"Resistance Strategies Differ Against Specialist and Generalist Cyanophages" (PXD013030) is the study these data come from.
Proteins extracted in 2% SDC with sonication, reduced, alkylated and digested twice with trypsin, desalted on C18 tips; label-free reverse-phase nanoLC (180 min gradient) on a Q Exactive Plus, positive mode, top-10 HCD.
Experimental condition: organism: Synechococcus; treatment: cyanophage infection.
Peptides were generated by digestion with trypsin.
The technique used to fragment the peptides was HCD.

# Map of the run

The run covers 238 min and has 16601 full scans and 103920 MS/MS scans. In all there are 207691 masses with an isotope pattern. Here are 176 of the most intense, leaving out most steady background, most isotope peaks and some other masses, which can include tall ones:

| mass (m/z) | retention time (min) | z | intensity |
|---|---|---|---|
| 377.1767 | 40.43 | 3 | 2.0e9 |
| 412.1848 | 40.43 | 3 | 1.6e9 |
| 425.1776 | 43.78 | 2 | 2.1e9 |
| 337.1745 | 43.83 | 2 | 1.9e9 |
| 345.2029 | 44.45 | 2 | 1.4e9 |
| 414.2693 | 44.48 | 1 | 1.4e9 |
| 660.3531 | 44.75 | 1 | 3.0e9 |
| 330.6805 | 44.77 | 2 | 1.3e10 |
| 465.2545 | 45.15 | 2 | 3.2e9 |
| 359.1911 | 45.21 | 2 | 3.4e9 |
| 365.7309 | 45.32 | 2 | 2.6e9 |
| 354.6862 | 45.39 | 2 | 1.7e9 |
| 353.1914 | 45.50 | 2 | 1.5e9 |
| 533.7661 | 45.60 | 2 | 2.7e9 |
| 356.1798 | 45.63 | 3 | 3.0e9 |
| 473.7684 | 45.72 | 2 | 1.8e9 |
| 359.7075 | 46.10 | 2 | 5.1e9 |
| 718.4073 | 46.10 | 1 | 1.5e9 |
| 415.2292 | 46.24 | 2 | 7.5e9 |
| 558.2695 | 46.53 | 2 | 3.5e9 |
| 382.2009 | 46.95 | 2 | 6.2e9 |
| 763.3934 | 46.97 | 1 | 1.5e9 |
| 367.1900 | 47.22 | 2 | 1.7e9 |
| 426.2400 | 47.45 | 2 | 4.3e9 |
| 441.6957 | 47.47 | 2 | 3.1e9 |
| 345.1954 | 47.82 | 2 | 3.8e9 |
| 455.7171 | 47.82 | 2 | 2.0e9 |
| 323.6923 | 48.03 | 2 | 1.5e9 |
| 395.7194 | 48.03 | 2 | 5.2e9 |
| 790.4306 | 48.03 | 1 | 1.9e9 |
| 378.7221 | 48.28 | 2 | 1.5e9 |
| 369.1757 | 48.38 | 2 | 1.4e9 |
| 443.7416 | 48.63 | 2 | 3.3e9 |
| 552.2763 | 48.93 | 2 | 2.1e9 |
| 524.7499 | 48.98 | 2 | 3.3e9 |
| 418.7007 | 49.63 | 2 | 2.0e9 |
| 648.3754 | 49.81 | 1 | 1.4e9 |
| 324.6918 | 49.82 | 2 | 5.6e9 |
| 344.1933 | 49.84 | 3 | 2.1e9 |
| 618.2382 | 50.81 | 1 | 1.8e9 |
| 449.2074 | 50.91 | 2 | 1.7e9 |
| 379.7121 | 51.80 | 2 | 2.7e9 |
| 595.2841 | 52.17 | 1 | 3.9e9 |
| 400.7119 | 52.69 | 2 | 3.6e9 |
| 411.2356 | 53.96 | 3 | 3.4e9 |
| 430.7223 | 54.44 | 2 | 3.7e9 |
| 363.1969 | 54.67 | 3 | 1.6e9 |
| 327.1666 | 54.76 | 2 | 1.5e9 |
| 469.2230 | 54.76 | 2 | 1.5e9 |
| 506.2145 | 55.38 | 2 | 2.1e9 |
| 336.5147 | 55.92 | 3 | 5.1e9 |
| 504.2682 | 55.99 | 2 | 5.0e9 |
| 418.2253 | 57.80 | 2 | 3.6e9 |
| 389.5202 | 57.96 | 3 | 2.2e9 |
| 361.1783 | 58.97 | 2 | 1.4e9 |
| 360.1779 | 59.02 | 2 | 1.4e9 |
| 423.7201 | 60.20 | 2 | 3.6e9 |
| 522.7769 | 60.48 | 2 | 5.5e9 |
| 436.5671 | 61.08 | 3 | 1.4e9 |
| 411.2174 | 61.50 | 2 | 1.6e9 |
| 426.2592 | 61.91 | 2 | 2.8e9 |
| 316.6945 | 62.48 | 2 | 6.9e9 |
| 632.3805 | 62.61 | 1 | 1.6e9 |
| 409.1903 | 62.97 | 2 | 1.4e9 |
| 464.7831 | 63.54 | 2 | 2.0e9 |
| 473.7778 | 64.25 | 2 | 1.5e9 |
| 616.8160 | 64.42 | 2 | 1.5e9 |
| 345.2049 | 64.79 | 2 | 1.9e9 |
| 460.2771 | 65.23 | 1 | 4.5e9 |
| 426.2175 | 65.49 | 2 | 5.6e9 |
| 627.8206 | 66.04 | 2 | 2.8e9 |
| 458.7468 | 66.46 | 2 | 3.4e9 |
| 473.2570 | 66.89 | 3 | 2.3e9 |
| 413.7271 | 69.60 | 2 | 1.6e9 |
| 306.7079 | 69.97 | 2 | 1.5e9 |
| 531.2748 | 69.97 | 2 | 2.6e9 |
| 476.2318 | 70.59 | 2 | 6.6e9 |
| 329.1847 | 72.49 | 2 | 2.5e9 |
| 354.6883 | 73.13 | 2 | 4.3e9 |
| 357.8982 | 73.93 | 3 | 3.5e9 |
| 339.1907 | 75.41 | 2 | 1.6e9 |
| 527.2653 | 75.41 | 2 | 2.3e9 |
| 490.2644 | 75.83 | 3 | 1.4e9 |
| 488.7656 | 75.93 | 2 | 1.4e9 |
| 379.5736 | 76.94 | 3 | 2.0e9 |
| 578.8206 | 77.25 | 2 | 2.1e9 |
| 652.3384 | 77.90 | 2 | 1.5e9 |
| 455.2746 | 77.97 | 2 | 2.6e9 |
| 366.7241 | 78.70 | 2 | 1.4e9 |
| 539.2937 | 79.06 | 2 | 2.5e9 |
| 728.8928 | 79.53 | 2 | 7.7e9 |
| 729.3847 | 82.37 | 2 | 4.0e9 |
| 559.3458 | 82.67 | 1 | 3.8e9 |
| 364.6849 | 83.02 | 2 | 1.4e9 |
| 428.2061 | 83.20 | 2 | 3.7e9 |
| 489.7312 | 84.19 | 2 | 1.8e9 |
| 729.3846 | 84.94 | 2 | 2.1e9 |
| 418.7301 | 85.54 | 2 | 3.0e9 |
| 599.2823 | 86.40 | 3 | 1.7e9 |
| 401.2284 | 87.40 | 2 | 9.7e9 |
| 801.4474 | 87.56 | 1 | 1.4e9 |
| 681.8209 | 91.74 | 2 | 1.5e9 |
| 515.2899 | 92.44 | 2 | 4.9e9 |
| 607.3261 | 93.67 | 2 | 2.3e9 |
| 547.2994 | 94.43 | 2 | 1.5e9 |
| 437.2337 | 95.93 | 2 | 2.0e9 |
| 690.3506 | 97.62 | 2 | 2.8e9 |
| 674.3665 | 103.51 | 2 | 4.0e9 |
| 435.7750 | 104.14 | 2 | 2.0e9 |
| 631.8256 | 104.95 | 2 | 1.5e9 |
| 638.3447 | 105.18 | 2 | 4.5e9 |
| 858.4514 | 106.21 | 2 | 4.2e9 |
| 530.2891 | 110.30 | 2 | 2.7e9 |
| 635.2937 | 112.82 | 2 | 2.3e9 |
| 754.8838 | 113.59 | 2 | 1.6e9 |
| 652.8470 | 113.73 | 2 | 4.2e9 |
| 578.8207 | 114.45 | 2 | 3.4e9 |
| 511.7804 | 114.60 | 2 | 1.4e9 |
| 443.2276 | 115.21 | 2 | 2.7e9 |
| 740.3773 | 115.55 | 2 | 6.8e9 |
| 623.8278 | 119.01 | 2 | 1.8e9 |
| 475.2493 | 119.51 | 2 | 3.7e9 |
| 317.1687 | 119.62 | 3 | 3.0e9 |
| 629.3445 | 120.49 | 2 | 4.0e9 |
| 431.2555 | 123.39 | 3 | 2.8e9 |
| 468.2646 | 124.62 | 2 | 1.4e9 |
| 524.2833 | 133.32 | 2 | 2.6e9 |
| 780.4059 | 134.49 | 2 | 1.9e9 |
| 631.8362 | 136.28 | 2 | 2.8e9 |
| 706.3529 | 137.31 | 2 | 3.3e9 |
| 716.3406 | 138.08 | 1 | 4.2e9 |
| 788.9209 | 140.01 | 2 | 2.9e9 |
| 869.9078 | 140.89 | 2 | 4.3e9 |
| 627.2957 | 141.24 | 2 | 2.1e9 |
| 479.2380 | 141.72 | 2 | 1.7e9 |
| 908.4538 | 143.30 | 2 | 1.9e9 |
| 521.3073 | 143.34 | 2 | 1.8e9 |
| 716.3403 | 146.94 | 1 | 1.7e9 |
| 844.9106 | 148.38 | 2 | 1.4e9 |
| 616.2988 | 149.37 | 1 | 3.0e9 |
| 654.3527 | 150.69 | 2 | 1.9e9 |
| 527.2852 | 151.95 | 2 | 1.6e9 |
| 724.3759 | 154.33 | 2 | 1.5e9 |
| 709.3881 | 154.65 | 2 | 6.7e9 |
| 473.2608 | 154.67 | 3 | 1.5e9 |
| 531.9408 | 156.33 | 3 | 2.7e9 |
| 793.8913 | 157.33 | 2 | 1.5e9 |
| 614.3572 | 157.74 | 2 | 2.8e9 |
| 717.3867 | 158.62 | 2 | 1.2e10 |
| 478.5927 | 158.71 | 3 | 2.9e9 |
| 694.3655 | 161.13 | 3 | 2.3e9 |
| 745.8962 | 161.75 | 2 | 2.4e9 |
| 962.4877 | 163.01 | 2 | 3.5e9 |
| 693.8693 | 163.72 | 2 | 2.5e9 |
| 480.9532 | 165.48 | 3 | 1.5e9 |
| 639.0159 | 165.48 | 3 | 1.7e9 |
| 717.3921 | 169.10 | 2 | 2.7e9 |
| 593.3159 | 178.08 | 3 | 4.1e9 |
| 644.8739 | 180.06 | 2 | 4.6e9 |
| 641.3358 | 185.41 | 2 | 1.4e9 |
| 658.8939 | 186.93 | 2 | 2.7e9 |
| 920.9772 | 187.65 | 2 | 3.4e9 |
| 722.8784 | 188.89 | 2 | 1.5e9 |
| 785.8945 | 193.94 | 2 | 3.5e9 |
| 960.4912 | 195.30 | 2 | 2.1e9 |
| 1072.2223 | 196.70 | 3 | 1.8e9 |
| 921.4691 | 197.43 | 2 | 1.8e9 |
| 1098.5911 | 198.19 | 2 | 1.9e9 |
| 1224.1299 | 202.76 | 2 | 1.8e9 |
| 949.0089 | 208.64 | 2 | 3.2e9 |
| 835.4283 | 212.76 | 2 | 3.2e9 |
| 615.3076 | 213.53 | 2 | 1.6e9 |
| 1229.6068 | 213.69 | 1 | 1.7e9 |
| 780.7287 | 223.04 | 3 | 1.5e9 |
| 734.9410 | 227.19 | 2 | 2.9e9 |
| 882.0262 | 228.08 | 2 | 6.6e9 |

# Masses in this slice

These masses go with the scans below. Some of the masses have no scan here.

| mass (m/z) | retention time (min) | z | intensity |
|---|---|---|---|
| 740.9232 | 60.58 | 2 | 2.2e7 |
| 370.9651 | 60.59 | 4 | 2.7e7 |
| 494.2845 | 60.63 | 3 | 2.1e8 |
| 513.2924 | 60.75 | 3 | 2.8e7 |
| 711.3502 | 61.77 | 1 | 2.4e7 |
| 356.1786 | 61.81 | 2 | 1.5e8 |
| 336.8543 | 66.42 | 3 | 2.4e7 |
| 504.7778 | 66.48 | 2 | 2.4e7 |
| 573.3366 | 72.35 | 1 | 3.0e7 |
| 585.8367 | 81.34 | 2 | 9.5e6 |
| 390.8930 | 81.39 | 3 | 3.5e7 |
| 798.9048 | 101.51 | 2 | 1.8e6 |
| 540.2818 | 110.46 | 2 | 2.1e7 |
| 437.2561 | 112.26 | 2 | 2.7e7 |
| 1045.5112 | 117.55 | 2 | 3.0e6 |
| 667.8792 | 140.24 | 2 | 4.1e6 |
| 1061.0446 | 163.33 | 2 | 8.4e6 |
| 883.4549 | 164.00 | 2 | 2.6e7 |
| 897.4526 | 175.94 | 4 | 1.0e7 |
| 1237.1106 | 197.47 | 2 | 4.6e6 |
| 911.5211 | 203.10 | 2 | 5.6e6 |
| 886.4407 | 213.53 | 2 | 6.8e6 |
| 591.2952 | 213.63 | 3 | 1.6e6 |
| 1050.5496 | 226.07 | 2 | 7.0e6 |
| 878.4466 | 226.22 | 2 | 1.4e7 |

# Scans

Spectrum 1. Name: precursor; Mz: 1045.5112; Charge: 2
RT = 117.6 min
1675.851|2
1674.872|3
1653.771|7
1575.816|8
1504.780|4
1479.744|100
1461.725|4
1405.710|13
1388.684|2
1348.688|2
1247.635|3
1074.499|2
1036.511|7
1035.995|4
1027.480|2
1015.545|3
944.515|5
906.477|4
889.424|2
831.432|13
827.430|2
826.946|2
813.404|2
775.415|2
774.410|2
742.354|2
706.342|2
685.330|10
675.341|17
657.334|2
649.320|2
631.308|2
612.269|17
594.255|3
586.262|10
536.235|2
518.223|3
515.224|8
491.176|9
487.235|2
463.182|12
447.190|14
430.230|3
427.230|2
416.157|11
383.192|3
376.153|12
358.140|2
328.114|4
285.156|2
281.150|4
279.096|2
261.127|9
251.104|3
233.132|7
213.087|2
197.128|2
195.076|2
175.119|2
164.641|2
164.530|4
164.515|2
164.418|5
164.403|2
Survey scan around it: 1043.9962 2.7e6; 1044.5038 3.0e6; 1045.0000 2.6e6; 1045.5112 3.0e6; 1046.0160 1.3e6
Peaks accounted for: 251.104 a2, 279.096 b2, 416.157 b3, 515.224 b4, 586.262 b5, 657.334 a6, 685.330 b6, 742.354 b7, 906.477 y17(2+), 1036.511 precursor-18(2+), 1247.635 y11, 1348.688 y12, 1388.684 y13-17, 1405.710 y13, 1504.780 y14, 1575.816 y15, 1674.872 y16
Proposed sequence: YDHVAVGTGTMQQNQSLIK [good]

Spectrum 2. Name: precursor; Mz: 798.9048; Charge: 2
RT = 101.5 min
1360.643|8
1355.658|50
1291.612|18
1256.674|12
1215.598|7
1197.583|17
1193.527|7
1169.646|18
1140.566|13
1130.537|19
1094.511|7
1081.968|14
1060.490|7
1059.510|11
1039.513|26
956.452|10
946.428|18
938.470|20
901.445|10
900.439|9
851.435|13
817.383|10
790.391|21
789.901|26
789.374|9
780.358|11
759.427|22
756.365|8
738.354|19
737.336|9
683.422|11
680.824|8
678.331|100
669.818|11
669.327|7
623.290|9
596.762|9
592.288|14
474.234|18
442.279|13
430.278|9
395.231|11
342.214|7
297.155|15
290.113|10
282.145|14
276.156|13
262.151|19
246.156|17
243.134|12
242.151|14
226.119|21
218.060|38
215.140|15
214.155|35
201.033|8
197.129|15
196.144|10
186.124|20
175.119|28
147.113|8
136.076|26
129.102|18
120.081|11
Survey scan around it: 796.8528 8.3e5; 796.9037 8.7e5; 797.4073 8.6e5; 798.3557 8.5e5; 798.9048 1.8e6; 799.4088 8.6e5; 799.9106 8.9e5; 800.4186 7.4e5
Peaks accounted for: 175.119 y1, 214.155 a2, 242.151 b2, 262.151 y2, 297.155 int(PQA), 474.234 y4, 669.327 y12-18(2+), 669.818 y12-17(2+), 678.331 y12(2+), 789.901 precursor-18(2+), 790.391 precursor-17(2+), 817.383 y7, 946.428 y8, 1059.510 y9, 1130.537 y10, 1355.658 y12
Proposed sequence: QIPQALENTQPDSR [good]

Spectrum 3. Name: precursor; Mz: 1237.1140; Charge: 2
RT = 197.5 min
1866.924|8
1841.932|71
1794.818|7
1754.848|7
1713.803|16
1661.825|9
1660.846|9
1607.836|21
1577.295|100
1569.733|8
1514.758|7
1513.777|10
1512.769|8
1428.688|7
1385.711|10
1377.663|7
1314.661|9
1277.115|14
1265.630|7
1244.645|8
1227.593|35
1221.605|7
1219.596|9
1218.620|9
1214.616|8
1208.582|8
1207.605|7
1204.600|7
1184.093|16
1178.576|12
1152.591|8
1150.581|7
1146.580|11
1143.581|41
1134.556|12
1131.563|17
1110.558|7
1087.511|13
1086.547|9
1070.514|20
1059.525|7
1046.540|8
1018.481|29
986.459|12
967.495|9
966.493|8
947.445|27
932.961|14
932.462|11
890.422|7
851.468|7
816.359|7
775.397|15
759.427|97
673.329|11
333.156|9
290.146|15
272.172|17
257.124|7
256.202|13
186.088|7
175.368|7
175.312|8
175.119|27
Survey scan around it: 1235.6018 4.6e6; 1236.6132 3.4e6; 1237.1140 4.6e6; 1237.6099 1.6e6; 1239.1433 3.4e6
Peaks accounted for: 175.119 y1, 759.427 y6, 816.359 b8, 986.459 b10, 1087.511 b11, 1143.581 y21(2+), 1385.711 y12, 1713.803 b17
Proposed sequence: ADGSGEWLAVTPESVVDPFRPSR with an M+1 precursor [fair]

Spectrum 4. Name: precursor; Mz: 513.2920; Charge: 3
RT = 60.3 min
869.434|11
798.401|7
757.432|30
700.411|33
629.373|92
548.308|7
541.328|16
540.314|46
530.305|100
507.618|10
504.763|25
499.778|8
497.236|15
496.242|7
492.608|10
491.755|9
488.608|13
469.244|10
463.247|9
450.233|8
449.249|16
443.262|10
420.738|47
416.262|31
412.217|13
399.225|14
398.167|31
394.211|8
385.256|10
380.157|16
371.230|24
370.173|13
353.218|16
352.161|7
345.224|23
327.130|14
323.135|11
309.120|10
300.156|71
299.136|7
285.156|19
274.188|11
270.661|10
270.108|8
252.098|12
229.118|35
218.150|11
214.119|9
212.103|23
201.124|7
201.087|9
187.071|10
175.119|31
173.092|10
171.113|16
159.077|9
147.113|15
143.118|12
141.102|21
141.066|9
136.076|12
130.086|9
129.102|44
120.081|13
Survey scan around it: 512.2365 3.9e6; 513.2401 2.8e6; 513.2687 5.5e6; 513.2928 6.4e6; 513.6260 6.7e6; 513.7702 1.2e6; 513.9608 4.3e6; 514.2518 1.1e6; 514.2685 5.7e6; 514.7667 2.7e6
Peaks accounted for: 129.102 y1-18, 130.086 y1-17, 147.113 y1, 201.124 y2-17, 218.150 y2, 270.661 y5(2+), 353.218 b3-18, 371.230 b3, 443.262 y4, 499.778 b8(2+), 507.618 precursor-17(3+), 540.314 y5, 548.308 b9(2+), 798.401 y7, 869.434 y8
Proposed sequence: KEILK[Carbamidomethyl]AEEPPQAK [speculative]

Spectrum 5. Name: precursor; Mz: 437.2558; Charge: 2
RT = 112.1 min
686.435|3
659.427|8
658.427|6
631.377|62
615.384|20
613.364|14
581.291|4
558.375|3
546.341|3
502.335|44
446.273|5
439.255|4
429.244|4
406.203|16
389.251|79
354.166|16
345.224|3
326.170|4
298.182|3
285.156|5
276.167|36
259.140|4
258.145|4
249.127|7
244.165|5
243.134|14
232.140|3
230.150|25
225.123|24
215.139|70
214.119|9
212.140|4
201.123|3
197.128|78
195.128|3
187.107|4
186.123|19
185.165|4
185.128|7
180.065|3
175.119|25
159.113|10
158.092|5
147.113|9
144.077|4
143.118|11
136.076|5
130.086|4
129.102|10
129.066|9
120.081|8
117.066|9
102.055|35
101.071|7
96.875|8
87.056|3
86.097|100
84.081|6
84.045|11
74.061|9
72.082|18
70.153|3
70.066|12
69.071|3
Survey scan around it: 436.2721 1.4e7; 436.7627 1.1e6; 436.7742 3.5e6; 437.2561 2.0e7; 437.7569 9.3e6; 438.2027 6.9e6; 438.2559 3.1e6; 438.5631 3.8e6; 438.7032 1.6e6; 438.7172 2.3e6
Peaks accounted for: 74.061 immonium T, 84.045 immonium E-18, 86.097 immonium L/I, 102.055 a1, 158.092 y1-17, 175.119 y1, 215.139 a2, 225.123 b2-18, 243.134 b2, 259.140 y2-17, 276.167 y2, 354.166 b3-18, 389.251 y3, 502.335 y4, 613.364 y5-18, 631.377 y5
Proposed sequence: EIEILTR [firm]

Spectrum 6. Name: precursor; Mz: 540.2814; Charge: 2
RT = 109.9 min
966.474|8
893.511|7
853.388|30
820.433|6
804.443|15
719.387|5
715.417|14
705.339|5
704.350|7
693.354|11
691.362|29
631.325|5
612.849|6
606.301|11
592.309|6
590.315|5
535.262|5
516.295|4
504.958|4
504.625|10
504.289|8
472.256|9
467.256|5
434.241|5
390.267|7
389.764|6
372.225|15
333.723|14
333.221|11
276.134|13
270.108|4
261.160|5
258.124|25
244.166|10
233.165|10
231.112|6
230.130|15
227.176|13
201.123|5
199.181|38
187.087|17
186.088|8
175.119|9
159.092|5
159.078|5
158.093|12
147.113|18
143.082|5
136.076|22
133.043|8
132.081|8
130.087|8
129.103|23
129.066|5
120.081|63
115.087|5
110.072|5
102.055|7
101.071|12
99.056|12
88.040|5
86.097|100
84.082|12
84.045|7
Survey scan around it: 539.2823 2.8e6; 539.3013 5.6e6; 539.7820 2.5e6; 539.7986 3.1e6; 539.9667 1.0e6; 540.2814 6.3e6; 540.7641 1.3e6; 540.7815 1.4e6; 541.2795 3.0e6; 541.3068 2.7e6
Peaks accounted for: 84.082 immonium K-17, 86.097 immonium L/I, 129.103 y1-18, 130.087 y1-17, 133.043 immonium C(cam), 147.113 y1, 159.092 immonium W, 199.181 a2, 227.176 b2, 434.241 y3, 592.309 y5, 693.354 y6, 853.388 y7, 966.474 y8
Proposed sequence: ILC[Carbamidomethyl]TSAWTK [firm]

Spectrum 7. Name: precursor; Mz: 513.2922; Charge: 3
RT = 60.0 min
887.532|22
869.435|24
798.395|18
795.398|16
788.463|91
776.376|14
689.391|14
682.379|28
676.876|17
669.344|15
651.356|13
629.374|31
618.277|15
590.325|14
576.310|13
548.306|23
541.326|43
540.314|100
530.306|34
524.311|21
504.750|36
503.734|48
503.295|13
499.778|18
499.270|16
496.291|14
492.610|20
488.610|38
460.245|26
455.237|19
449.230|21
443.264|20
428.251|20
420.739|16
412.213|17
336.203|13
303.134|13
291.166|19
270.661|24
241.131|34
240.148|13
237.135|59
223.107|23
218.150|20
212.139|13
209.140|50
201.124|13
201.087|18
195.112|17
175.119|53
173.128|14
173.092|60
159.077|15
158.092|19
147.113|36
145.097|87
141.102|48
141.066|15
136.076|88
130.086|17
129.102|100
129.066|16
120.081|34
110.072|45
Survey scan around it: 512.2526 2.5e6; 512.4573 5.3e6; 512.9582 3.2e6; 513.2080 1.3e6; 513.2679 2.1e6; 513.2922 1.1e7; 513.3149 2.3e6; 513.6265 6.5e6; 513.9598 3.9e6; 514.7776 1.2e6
Peaks accounted for: 129.102 y1-18, 130.086 y1-17, 147.113 y1, 201.124 y2-17, 218.150 y2, 270.661 y5(2+), 428.251 b3, 443.264 y4, 499.270 y9(2+), 499.778 b8(2+), 524.311 b4-17, 540.314 y5, 548.306 b9(2+), 676.876 y12(2+), 798.395 y7, 869.435 y8
Proposed sequence: [Carbamidomethyl]-KEILKAEEPPQAK [tentative]; K[Carbamidomethyl]EILKAEEPPQAK [tentative]
The site of the modification is ambiguous.

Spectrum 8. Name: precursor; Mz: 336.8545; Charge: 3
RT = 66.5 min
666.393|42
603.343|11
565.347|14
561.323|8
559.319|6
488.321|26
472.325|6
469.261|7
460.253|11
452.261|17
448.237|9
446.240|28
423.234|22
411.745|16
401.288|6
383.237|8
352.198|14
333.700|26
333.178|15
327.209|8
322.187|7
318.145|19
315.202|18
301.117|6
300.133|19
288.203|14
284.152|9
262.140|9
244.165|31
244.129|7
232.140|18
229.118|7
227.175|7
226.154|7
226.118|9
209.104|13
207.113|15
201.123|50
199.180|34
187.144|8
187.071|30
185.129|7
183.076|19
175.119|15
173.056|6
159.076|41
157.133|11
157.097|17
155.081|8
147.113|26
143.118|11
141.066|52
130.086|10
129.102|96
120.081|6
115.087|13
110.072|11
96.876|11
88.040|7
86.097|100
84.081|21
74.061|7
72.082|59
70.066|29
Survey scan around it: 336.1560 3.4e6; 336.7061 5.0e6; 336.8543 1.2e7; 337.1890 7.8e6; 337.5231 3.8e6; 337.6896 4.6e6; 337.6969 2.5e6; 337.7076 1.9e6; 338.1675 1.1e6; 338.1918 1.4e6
Peaks accounted for: 70.066 immonium P, 72.082 immonium V, 74.061 y1(2+), 84.081 immonium K-17, 86.097 immonium L/I, 88.040 immonium D, 110.072 immonium H, 129.102 y1-18, 130.086 y1-17, 147.113 y1, 157.097 int(GV), 159.076 a2, 173.056 int(DG), 187.071 b2, 201.123 int(VT), 209.104 int(HA), 226.154 y2-18, 244.165 y2, 315.202 y3, 322.187 int(LHA), 333.700 y6(2+), 352.198 int(TLH), 383.237 y7(2+), 411.745 y8(2+), 423.234 int(TLHA), 452.261 y4, 460.253 y9-18(2+), 469.261 y9(2+), 565.347 y5, 666.393 y6
Proposed sequence: ADGVTLHAPK [firm]

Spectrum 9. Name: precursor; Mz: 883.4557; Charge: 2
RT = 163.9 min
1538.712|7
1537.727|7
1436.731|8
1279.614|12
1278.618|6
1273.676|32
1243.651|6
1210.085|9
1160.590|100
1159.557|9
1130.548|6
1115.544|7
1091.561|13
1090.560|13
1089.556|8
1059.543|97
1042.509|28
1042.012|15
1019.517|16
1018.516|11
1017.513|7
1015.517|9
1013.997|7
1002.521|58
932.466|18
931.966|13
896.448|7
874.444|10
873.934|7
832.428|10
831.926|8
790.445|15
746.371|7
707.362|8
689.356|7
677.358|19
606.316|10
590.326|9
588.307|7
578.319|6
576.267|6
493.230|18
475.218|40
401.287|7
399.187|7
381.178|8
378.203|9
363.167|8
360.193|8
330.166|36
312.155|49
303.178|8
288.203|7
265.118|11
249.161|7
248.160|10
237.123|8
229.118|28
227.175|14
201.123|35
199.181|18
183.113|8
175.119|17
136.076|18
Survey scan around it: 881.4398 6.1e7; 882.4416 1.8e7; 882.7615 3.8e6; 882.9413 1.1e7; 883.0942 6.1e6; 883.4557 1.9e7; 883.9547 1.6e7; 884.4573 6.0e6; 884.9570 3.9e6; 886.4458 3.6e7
Peaks accounted for: 136.076 immonium Y, 175.119 y1, 201.123 a2, 229.118 b2, 237.123 int(TY-28), 265.118 int(TY), 303.178 y2, 312.155 b3-18, 330.166 b3, 360.193 int(LTY-18), 378.203 int(LTY), 475.218 b4-18, 493.230 b4, 578.319 a5, 588.307 b5-18, 590.326 y5, 606.316 b5, 677.358 y6, 689.356 b6-18, 707.362 b6, 746.371 b7-18, 790.445 y7, 874.444 precursor-18(2+), 1002.521 y9, 1042.509 y10-17, 1059.543 y10, 1089.556 b10, 1160.590 y11, 1273.676 y12, 1436.731 y13
Proposed sequence: DLTYLTGPDLSSTVQR [firm]

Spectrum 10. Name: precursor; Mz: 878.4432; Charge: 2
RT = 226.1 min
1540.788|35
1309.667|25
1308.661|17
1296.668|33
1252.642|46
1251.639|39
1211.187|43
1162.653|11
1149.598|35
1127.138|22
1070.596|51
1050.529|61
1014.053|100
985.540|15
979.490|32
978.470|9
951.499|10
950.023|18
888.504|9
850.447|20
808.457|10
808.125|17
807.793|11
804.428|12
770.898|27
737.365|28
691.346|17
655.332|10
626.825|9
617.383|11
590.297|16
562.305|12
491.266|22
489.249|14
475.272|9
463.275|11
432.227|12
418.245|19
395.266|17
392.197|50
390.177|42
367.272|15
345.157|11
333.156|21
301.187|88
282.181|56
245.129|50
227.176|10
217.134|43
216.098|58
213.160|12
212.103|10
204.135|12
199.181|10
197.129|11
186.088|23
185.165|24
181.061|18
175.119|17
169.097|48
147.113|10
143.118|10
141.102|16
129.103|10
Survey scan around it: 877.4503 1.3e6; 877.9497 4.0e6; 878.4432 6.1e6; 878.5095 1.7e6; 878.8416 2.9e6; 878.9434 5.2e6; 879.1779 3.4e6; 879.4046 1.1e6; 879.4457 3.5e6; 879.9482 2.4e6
Peaks accounted for: 129.103 y1-18, 147.113 y1, 204.135 y2, 216.098 b2, 301.187 y3, 392.197 int(PFF), 432.227 y4, 489.249 y5, 491.266 int(PFFV), 562.305 int(PFFVA), 590.297 y6, 691.346 int(PFFVAE), 737.365 y7, 770.898 y14(2+), 850.447 y8, 979.490 y9, 1050.529 y10, 1149.598 y11, 1296.668 y12, 1540.788 y14
Proposed sequence: SQPFFVAEIFTGMPGK [firm]

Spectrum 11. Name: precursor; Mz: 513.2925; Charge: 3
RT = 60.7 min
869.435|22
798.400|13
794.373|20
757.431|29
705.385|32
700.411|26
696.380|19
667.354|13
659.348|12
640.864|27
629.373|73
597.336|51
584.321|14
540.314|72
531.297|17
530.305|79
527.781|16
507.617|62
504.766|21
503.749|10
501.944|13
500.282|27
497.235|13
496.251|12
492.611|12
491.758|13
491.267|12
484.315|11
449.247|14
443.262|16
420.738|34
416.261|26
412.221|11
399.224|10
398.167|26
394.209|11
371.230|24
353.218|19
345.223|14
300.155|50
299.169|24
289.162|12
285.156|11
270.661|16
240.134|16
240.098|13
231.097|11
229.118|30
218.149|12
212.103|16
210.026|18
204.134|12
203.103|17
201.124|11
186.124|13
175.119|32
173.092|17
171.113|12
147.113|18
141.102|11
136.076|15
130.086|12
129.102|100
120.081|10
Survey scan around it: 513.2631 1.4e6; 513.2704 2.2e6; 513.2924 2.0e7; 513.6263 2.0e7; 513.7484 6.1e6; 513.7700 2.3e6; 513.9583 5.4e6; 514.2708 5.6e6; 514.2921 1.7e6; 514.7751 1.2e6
Peaks accounted for: 129.102 y1-18, 130.086 y1-17, 147.113 y1, 201.124 y2-17, 218.149 y2, 240.134 b2-18, 270.661 y5(2+), 353.218 b3-18, 371.230 b3, 394.209 int(PPQA), 443.262 y4, 484.315 b4, 491.267 b8-17(2+), 507.617 precursor-17(3+), 527.781 y9(2+), 540.314 y5, 584.321 y10(2+), 640.864 y11(2+), 696.380 b12(2+), 705.385 y12(2+), 798.400 y7, 869.435 y8
Proposed sequence: KEILK[Carbamidomethyl]AEEPPQAK [good]

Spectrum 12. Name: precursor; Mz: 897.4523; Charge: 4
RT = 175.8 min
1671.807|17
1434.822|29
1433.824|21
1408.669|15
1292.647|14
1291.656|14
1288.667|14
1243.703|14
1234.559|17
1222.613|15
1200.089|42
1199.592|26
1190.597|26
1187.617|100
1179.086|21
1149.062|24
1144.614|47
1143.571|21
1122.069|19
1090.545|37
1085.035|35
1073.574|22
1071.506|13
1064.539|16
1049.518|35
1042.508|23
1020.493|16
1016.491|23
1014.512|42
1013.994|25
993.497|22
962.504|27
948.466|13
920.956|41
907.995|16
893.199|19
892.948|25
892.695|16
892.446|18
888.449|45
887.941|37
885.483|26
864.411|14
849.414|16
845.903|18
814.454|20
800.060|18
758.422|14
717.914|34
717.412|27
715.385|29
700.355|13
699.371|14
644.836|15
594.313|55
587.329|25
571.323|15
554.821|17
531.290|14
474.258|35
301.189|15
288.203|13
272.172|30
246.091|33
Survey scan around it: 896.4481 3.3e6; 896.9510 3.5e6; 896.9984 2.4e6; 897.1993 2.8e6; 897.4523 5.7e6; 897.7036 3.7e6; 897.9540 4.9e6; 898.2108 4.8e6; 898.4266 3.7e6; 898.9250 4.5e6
Peaks accounted for: 288.203 y2, 531.290 y4, 594.313 y10(2+), 644.836 y11(2+), 700.355 y12-17(2+), 758.422 y6, 800.060 b22(3+), 864.411 b16(2+), 892.446 precursor-18(4+), 892.695 precursor-17(4+), 892.948 precursor-17(4+) M+1, 893.199 precursor-17(4+) M+2, 920.956 b17(2+), 962.504 y8, 1013.994 b18(2+), 1042.508 b10, 1049.518 b19(2+), 1085.035 b20(2+), 1143.571 b11, 1149.062 b21(2+), 1187.617 y10, 1199.592 b22(2+), 1200.089 b22(2+) M+1, 1222.613 b12-18, 1288.667 y11
Proposed sequence: RVDADGVITDTPDRSELWAAQTPQGFQVDQLR with an M+2 precursor [good]

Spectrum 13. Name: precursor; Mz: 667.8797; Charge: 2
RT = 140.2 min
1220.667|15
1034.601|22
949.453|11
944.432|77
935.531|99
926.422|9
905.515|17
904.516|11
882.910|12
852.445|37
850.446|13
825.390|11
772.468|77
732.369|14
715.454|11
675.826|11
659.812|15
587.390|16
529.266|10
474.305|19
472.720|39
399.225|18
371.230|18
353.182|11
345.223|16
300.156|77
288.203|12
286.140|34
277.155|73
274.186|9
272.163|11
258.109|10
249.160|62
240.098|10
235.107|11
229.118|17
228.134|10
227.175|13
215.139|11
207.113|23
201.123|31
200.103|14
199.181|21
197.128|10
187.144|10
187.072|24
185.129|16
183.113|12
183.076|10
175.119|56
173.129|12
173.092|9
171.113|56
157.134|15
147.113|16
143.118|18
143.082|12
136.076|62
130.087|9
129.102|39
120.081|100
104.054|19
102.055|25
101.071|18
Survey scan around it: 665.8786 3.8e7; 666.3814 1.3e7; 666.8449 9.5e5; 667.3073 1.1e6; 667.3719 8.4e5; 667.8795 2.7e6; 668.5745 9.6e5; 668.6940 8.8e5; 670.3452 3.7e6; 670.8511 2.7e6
Peaks accounted for: 101.071 immonium Q, 102.055 immonium E, 136.076 immonium Y, 143.118 a2, 171.113 b2, 175.119 y1, 272.163 a3, 274.186 y2, 286.140 int(GEV), 300.156 b3, 371.230 a4, 399.225 b4, 474.305 y4, 587.390 y5, 715.454 y6, 772.468 y7, 935.531 y8, 1034.601 y9, 1220.667 y11
Proposed sequence: IGEVYGQLTVVR with an M+1 precursor [firm]

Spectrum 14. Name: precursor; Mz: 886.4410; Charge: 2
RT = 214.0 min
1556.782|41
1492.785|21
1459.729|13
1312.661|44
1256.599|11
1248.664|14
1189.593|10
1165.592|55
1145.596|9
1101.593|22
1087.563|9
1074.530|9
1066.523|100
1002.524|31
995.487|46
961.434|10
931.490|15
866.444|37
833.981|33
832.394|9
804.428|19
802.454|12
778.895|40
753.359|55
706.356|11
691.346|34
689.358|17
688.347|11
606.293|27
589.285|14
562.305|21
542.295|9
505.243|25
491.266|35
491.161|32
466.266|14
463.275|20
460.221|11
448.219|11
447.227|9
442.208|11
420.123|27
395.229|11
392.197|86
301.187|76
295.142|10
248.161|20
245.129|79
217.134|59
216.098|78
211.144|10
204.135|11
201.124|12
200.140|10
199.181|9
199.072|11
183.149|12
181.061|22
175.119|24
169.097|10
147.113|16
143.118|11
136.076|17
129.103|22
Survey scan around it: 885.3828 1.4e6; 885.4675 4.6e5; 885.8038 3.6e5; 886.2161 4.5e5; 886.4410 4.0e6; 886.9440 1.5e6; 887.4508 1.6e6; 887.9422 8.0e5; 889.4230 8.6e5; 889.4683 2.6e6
Against scan 10, the neutral mass is about 16.00 Da heavier. Recurring here: that scan's b2, y1, y2 and y3. Moved by the same mass: that scan's y4 to 448.219, y5 to 505.243, y6 to 606.293, y7 to 753.359, y8 to 866.444.
Peaks accounted for: 129.103 y1-18, 147.113 y1, 199.072 b2-17, 204.135 y2, 216.098 b2, 217.134 int(PF-28), 245.129 int(PF), 295.142 b3-18, 301.187 y3, 392.197 int(PFF), 442.208 b4-18, 447.227 int(FVAE), 448.219 y4, 460.221 b4, 491.266 int(PFFV), 505.243 y5, 542.295 y6-64, 562.305 int(PFFVA), 606.293 y6, 688.347 b6-18, 689.358 y7-64, 691.346 int(PFFVAE), 706.356 b6, 753.359 y7, 778.895 y14(2+), 866.444 y8, 931.490 y9-64, 995.487 y9, 1002.524 y10-64, 1066.523 y10, 1101.593 y11-64, 1165.592 y11, 1248.664 y12-64, 1312.661 y12, 1459.729 y13, 1492.785 y14-64, 1556.782 y14
Proposed sequence: SQPFFVAEIFTGM[Oxidation]PGK [firm]

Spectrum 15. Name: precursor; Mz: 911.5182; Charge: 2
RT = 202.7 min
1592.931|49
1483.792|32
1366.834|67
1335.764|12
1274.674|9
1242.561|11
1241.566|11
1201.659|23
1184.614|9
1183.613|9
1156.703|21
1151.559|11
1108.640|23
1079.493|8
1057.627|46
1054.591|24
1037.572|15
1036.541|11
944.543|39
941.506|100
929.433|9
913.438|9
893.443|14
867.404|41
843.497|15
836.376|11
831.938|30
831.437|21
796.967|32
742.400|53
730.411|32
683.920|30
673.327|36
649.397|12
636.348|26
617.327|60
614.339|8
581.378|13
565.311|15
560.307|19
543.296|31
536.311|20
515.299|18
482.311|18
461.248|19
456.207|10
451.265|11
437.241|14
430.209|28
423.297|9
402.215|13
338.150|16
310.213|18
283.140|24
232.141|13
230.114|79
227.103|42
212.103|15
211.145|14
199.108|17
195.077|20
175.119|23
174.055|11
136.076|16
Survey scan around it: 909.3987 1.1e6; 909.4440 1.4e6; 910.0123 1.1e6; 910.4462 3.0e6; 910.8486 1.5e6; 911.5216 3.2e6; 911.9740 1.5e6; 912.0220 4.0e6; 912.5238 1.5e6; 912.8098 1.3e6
Peaks accounted for: 212.103 b2-18, 230.114 b2, 310.213 int(PLV), 423.297 int(PLVI), 437.241 int(PEPL), 456.207 b4, 536.311 int(PEPLV), 560.307 y6, 617.327 y7, 649.397 int(PEPLVI), 683.920 y14(2+), 730.411 y8, 796.967 y16(2+), 843.497 y9, 944.543 y10, 1057.627 y11, 1156.703 y12, 1366.834 y14, 1592.931 y16
Proposed sequence: TQPEPLVITLLGPTASGK [firm]

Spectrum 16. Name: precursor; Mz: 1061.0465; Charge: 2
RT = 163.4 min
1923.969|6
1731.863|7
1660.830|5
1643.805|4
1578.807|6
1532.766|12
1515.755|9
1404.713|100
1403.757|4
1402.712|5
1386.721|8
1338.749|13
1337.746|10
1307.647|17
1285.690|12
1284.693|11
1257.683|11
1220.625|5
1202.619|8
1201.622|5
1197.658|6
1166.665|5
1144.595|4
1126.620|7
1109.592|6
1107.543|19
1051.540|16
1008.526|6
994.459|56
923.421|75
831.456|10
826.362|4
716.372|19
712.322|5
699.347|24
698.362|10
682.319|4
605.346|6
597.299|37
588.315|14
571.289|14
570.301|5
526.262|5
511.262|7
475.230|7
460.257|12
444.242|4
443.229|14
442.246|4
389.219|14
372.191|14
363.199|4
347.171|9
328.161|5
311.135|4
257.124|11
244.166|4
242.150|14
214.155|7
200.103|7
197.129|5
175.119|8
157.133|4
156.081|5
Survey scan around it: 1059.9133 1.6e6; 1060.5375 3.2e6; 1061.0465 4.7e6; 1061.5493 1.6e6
Peaks accounted for: 175.119 y1, 200.103 int(AQ), 214.155 a2, 242.150 b2, 257.124 int(QQ), 328.161 int(AQQ), 347.171 int(FAQ), 363.199 y3, 372.191 b3-17, 389.219 b3, 442.246 b4-18, 443.229 b4-17, 460.257 b4, 475.230 int(FAQQ), 526.262 y4, 570.301 b5-18, 571.289 b5-17, 588.315 b5, 597.299 y5, 698.362 b6-18, 699.347 b6-17, 712.322 y6, 716.372 b6, 826.362 y8, 923.421 y9, 994.459 y10, 1051.540 precursor-18(2+), 1107.543 y11, 1109.592 b10-17, 1126.620 b10, 1197.658 b11, 1202.619 y12-18, 1220.625 y12, 1307.647 y13, 1404.713 y14, 1515.755 y15-17, 1532.766 y15, 1643.805 y16-17, 1660.830 y16, 1731.863 y17
Proposed sequence: QLFAQQPSLIAPGGN[Deamidated]AYTSR with an M+1 precursor [good]

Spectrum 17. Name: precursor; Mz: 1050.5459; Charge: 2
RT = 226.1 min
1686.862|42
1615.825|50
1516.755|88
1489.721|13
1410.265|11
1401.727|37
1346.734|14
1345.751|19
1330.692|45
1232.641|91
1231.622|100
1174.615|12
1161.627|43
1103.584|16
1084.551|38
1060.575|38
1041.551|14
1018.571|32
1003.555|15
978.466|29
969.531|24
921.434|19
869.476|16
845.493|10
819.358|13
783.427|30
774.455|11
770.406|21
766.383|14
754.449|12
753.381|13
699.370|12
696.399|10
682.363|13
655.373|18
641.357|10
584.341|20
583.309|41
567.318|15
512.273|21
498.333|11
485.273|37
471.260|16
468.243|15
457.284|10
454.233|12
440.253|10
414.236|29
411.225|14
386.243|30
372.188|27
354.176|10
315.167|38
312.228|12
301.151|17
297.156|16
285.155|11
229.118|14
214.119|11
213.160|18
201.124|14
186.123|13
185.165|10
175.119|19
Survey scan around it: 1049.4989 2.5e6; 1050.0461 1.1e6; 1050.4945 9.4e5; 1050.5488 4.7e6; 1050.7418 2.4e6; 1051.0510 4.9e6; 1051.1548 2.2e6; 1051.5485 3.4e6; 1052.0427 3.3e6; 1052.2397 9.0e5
Peaks accounted for: 186.123 int(NV-28), 201.124 b2, 214.119 int(NV), 285.155 int(NVA), 297.156 b3-18, 301.151 int(SNV), 315.167 b3, 372.188 int(SNVA), 386.243 a4, 411.225 y3, 414.236 b4, 468.243 b5-17, 485.273 b5, 512.273 y4, 567.318 b6-17, 583.309 y5, 584.341 b6, 696.399 y6, 699.370 b7, 753.381 b8-17, 770.406 b8, 783.427 y7, 869.476 b9, 969.531 y9, 1041.551 precursor-18(2+), 1084.551 y10, 1231.622 y11, 1330.692 y12, 1401.727 y13, 1516.755 y14, 1615.825 y15, 1686.862 y16
Proposed sequence: LSNVAVDAVFDSVSIATTYK [firm]

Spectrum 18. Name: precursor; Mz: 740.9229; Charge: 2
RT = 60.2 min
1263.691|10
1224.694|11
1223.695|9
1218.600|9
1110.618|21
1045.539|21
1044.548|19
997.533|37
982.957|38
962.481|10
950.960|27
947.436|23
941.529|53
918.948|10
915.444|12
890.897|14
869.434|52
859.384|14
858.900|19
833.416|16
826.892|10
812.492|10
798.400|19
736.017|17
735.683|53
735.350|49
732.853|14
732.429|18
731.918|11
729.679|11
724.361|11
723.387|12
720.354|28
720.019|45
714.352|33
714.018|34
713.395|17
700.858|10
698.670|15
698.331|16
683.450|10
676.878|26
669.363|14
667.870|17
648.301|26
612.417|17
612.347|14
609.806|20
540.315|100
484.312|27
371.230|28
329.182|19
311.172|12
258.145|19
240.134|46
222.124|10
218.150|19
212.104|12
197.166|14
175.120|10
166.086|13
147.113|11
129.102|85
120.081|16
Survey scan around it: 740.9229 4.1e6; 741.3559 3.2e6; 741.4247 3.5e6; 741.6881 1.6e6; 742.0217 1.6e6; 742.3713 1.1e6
Against scan 11, the neutral mass is about 57.02 Da lighter. Shared peaks include scan 11's b3, b4, y1, y2, y5, y7 and y8. Moved by the same mass, divided by the ion's charge: that scan's b12(2+) to 667.870, y11(2+) to 612.347, y12(2+) to 676.878.
Peaks accounted for: 129.102 y1-18, 147.113 y1, 218.150 y2, 240.134 b2-18, 258.145 b2, 329.182 y3-17, 371.230 b3, 484.312 b4, 540.315 y5, 612.347 y11(2+), 612.417 b5, 667.870 b12(2+), 669.363 y6, 676.878 y12(2+), 683.450 b6, 731.918 precursor-18(2+), 798.400 y7, 812.492 b7, 869.434 y8, 941.529 b8, 997.533 y9, 1110.618 y10, 1223.695 y11, 1224.694 y11 M+1, 1263.691 b11
Proposed sequence: KEILKAEEPPQAK [firm]

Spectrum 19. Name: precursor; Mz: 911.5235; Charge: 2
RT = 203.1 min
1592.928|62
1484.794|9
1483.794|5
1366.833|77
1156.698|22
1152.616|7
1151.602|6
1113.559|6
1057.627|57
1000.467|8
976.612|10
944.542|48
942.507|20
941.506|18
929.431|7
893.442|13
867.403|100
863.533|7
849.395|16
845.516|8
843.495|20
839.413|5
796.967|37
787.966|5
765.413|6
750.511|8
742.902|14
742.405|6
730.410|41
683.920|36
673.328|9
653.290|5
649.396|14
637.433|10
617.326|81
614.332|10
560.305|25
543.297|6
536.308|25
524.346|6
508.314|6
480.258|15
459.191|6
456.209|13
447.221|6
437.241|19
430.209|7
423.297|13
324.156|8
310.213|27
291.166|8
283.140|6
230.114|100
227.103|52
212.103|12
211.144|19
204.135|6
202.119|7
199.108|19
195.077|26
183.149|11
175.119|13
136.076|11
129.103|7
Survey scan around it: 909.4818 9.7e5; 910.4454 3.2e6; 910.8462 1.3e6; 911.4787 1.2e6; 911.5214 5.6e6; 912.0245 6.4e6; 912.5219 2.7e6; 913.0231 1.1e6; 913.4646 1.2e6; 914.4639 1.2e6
The same precursor as scan 15 and at about the same time. Shared peaks include that scan's y9, y10, y11, y12, y14, y14(2+), y16 and y16(2+).
Peaks accounted for: 129.103 y1-18, 183.149 int(PL-28), 199.108 int(PT), 202.119 a2, 204.135 y2, 211.144 int(PL), 212.103 b2-18, 227.103 int(PE), 230.114 b2, 291.166 y3, 310.213 int(PLV), 324.156 int(PEP), 423.297 int(PLVI), 437.241 int(PEPL), 456.209 b4, 524.346 int(PLVIT), 536.308 int(PEPLV), 560.305 y6, 617.326 y7, 637.433 int(PLVITL), 649.396 int(PEPLVI), 683.920 y14(2+), 730.410 y8, 765.413 b7, 787.966 y16-18(2+), 796.967 y16(2+), 843.495 y9, 944.542 y10, 1057.627 y11, 1156.698 y12, 1366.833 y14, 1592.928 y16
Proposed sequence: TQPEPLVITLLGPTASGK [firm]

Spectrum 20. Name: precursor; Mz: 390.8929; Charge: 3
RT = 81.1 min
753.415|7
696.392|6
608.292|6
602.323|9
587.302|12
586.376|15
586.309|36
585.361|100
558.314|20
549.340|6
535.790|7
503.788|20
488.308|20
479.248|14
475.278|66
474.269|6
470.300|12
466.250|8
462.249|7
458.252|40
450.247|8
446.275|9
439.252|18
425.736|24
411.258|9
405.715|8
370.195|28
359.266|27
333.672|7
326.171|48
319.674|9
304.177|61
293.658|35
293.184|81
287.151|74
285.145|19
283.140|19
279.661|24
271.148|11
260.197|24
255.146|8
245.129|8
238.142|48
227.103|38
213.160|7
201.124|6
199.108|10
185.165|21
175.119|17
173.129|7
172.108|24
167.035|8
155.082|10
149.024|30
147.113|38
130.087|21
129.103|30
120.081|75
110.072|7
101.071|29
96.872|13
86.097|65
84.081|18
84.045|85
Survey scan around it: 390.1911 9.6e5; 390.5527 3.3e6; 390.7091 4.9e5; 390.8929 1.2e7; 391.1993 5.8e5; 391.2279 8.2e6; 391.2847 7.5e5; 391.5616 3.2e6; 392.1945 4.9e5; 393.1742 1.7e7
Peaks accounted for: 84.045 immonium E-18, 84.081 immonium K-17, 86.097 immonium L/I, 101.071 immonium Q, 120.081 immonium F, 129.103 y1-18, 130.087 y1-17, 147.113 y1, 155.082 int(PG), 185.165 int(VL-28), 199.108 int(PE-28), 213.160 int(VL), 227.103 int(PE), 260.197 y2, 283.140 int(PGQ), 285.145 b5-17(2+), 287.151 b2-17, 293.184 y5(2+), 293.658 b5(2+), 304.177 b2, 326.171 int(PEV), 333.672 b6-17(2+), 359.266 y3, 425.736 y8-17(2+), 439.252 int(PEVL), 458.252 b4, 470.300 y4-18, 488.308 y4, 503.788 y9-17(2+), 558.314 a5, 585.361 y5, 586.309 b5, 696.392 y6-17, 753.415 y7-17
Proposed sequence: FRPGQPEVLK [firm]

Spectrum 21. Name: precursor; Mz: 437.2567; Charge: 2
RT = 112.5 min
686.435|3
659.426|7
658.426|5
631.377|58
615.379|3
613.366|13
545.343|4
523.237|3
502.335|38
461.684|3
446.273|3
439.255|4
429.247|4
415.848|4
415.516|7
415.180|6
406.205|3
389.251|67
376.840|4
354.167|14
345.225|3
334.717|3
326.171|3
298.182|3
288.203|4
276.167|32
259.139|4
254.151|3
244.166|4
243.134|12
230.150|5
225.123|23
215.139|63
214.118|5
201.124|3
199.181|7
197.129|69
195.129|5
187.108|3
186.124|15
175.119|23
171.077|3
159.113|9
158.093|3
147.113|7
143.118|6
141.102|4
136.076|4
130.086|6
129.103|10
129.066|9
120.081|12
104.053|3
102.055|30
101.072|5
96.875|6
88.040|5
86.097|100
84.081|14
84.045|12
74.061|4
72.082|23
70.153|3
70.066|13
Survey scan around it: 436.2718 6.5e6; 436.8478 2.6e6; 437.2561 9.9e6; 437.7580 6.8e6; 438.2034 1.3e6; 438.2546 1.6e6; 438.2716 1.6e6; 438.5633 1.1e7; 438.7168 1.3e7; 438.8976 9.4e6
Same precursor as scan 5 and at about the same time. Recurring here: scan 5's b2, y1, y2, y3, y4 and y5.
Peaks accounted for: 74.061 immonium T, 84.045 immonium E-18, 86.097 immonium L/I, 102.055 a1, 158.093 y1-17, 175.119 y1, 215.139 a2, 225.123 b2-18, 243.134 b2, 259.139 y2-17, 276.167 y2, 354.167 b3-18, 389.251 y3, 502.335 y4, 613.366 y5-18, 631.377 y5
Proposed sequence: EIEILTR [firm]

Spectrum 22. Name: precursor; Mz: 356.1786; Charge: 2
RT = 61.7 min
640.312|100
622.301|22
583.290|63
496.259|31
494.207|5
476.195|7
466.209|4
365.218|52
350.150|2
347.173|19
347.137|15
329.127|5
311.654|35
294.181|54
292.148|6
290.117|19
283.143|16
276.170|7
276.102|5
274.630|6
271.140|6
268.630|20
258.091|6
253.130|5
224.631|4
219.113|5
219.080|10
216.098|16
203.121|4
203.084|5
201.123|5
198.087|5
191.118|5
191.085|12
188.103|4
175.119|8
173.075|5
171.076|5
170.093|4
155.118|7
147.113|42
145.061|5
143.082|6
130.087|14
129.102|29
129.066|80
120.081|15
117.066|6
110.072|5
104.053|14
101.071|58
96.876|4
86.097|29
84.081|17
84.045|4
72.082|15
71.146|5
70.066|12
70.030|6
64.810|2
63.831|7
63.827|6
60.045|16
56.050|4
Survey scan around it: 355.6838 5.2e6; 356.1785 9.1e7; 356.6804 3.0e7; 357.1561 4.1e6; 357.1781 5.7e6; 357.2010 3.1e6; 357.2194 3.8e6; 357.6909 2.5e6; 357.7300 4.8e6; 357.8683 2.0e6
Peaks accounted for: 60.045 immonium S, 84.081 immonium K-17, 101.071 a2, 104.053 immonium M, 117.066 int(GS-28), 120.081 immonium F, 129.066 b2, 129.102 y1-18, 130.087 y1-17, 145.061 int(GS), 147.113 y1, 188.103 a3, 191.085 int(SM-28), 191.118 int(AF-28), 198.087 b3-18, 203.084 int(MA), 216.098 b3, 219.080 int(SM), 219.113 int(AF), 258.091 int(GSM-18), 276.102 int(GSM), 276.170 y2-18, 283.143 y5-18(2+), 290.117 int(SMA), 292.148 y5(2+), 294.181 y2, 311.654 y6-18(2+), 329.127 b4-18, 347.137 b4, 347.173 precursor-18(2+), 350.150 int(MAF), 365.218 y3, 496.259 y4, 583.290 y5, 622.301 y6-18, 640.312 y6
Proposed sequence: AGSMAFK [firm]

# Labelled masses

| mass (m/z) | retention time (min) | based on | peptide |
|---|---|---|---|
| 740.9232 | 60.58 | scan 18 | KEILKAEEPPQAK |
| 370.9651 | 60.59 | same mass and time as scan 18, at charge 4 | KEILKAEEPPQAK |
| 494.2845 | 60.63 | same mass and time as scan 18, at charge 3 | KEILKAEEPPQAK |
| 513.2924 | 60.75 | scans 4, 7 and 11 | KEILK[Carbamidomethyl]AEEPPQAK |
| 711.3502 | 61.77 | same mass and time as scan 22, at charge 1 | AGSMAFK |
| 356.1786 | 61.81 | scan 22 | AGSMAFK |
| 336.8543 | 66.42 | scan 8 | ADGVTLHAPK |
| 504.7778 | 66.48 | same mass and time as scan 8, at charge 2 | ADGVTLHAPK |
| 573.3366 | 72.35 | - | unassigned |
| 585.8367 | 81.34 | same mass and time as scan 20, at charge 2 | FRPGQPEVLK |
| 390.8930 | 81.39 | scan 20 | FRPGQPEVLK |
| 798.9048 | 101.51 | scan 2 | QIPQALENTQPDSR |
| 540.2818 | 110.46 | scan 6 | ILC[Carbamidomethyl]TSAWTK |
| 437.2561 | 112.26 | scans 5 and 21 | EIEILTR |
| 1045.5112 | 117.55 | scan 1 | YDHVAVGTGTMQQNQSLIK |
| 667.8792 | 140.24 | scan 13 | IGEVYGQLTVVR with an M+1 precursor |
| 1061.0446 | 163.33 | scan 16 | QLFAQQPSLIAPGGN[Deamidated]AYTSR with an M+1 precursor |
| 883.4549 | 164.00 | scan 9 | DLTYLTGPDLSSTVQR |
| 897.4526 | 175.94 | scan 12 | RVDADGVITDTPDRSELWAAQTPQGFQVDQLR with an M+2 precursor |
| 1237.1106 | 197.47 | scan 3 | ADGSGEWLAVTPESVVDPFRPSR with an M+1 precursor (uncertain) |
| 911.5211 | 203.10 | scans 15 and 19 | TQPEPLVITLLGPTASGK |
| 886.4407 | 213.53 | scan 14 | SQPFFVAEIFTGM[Oxidation]PGK |
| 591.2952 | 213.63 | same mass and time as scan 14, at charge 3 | SQPFFVAEIFTGM[Oxidation]PGK |
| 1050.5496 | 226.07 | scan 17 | LSNVAVDAVFDSVSIATTYK |
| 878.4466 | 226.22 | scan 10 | SQPFFVAEIFTGMPGK |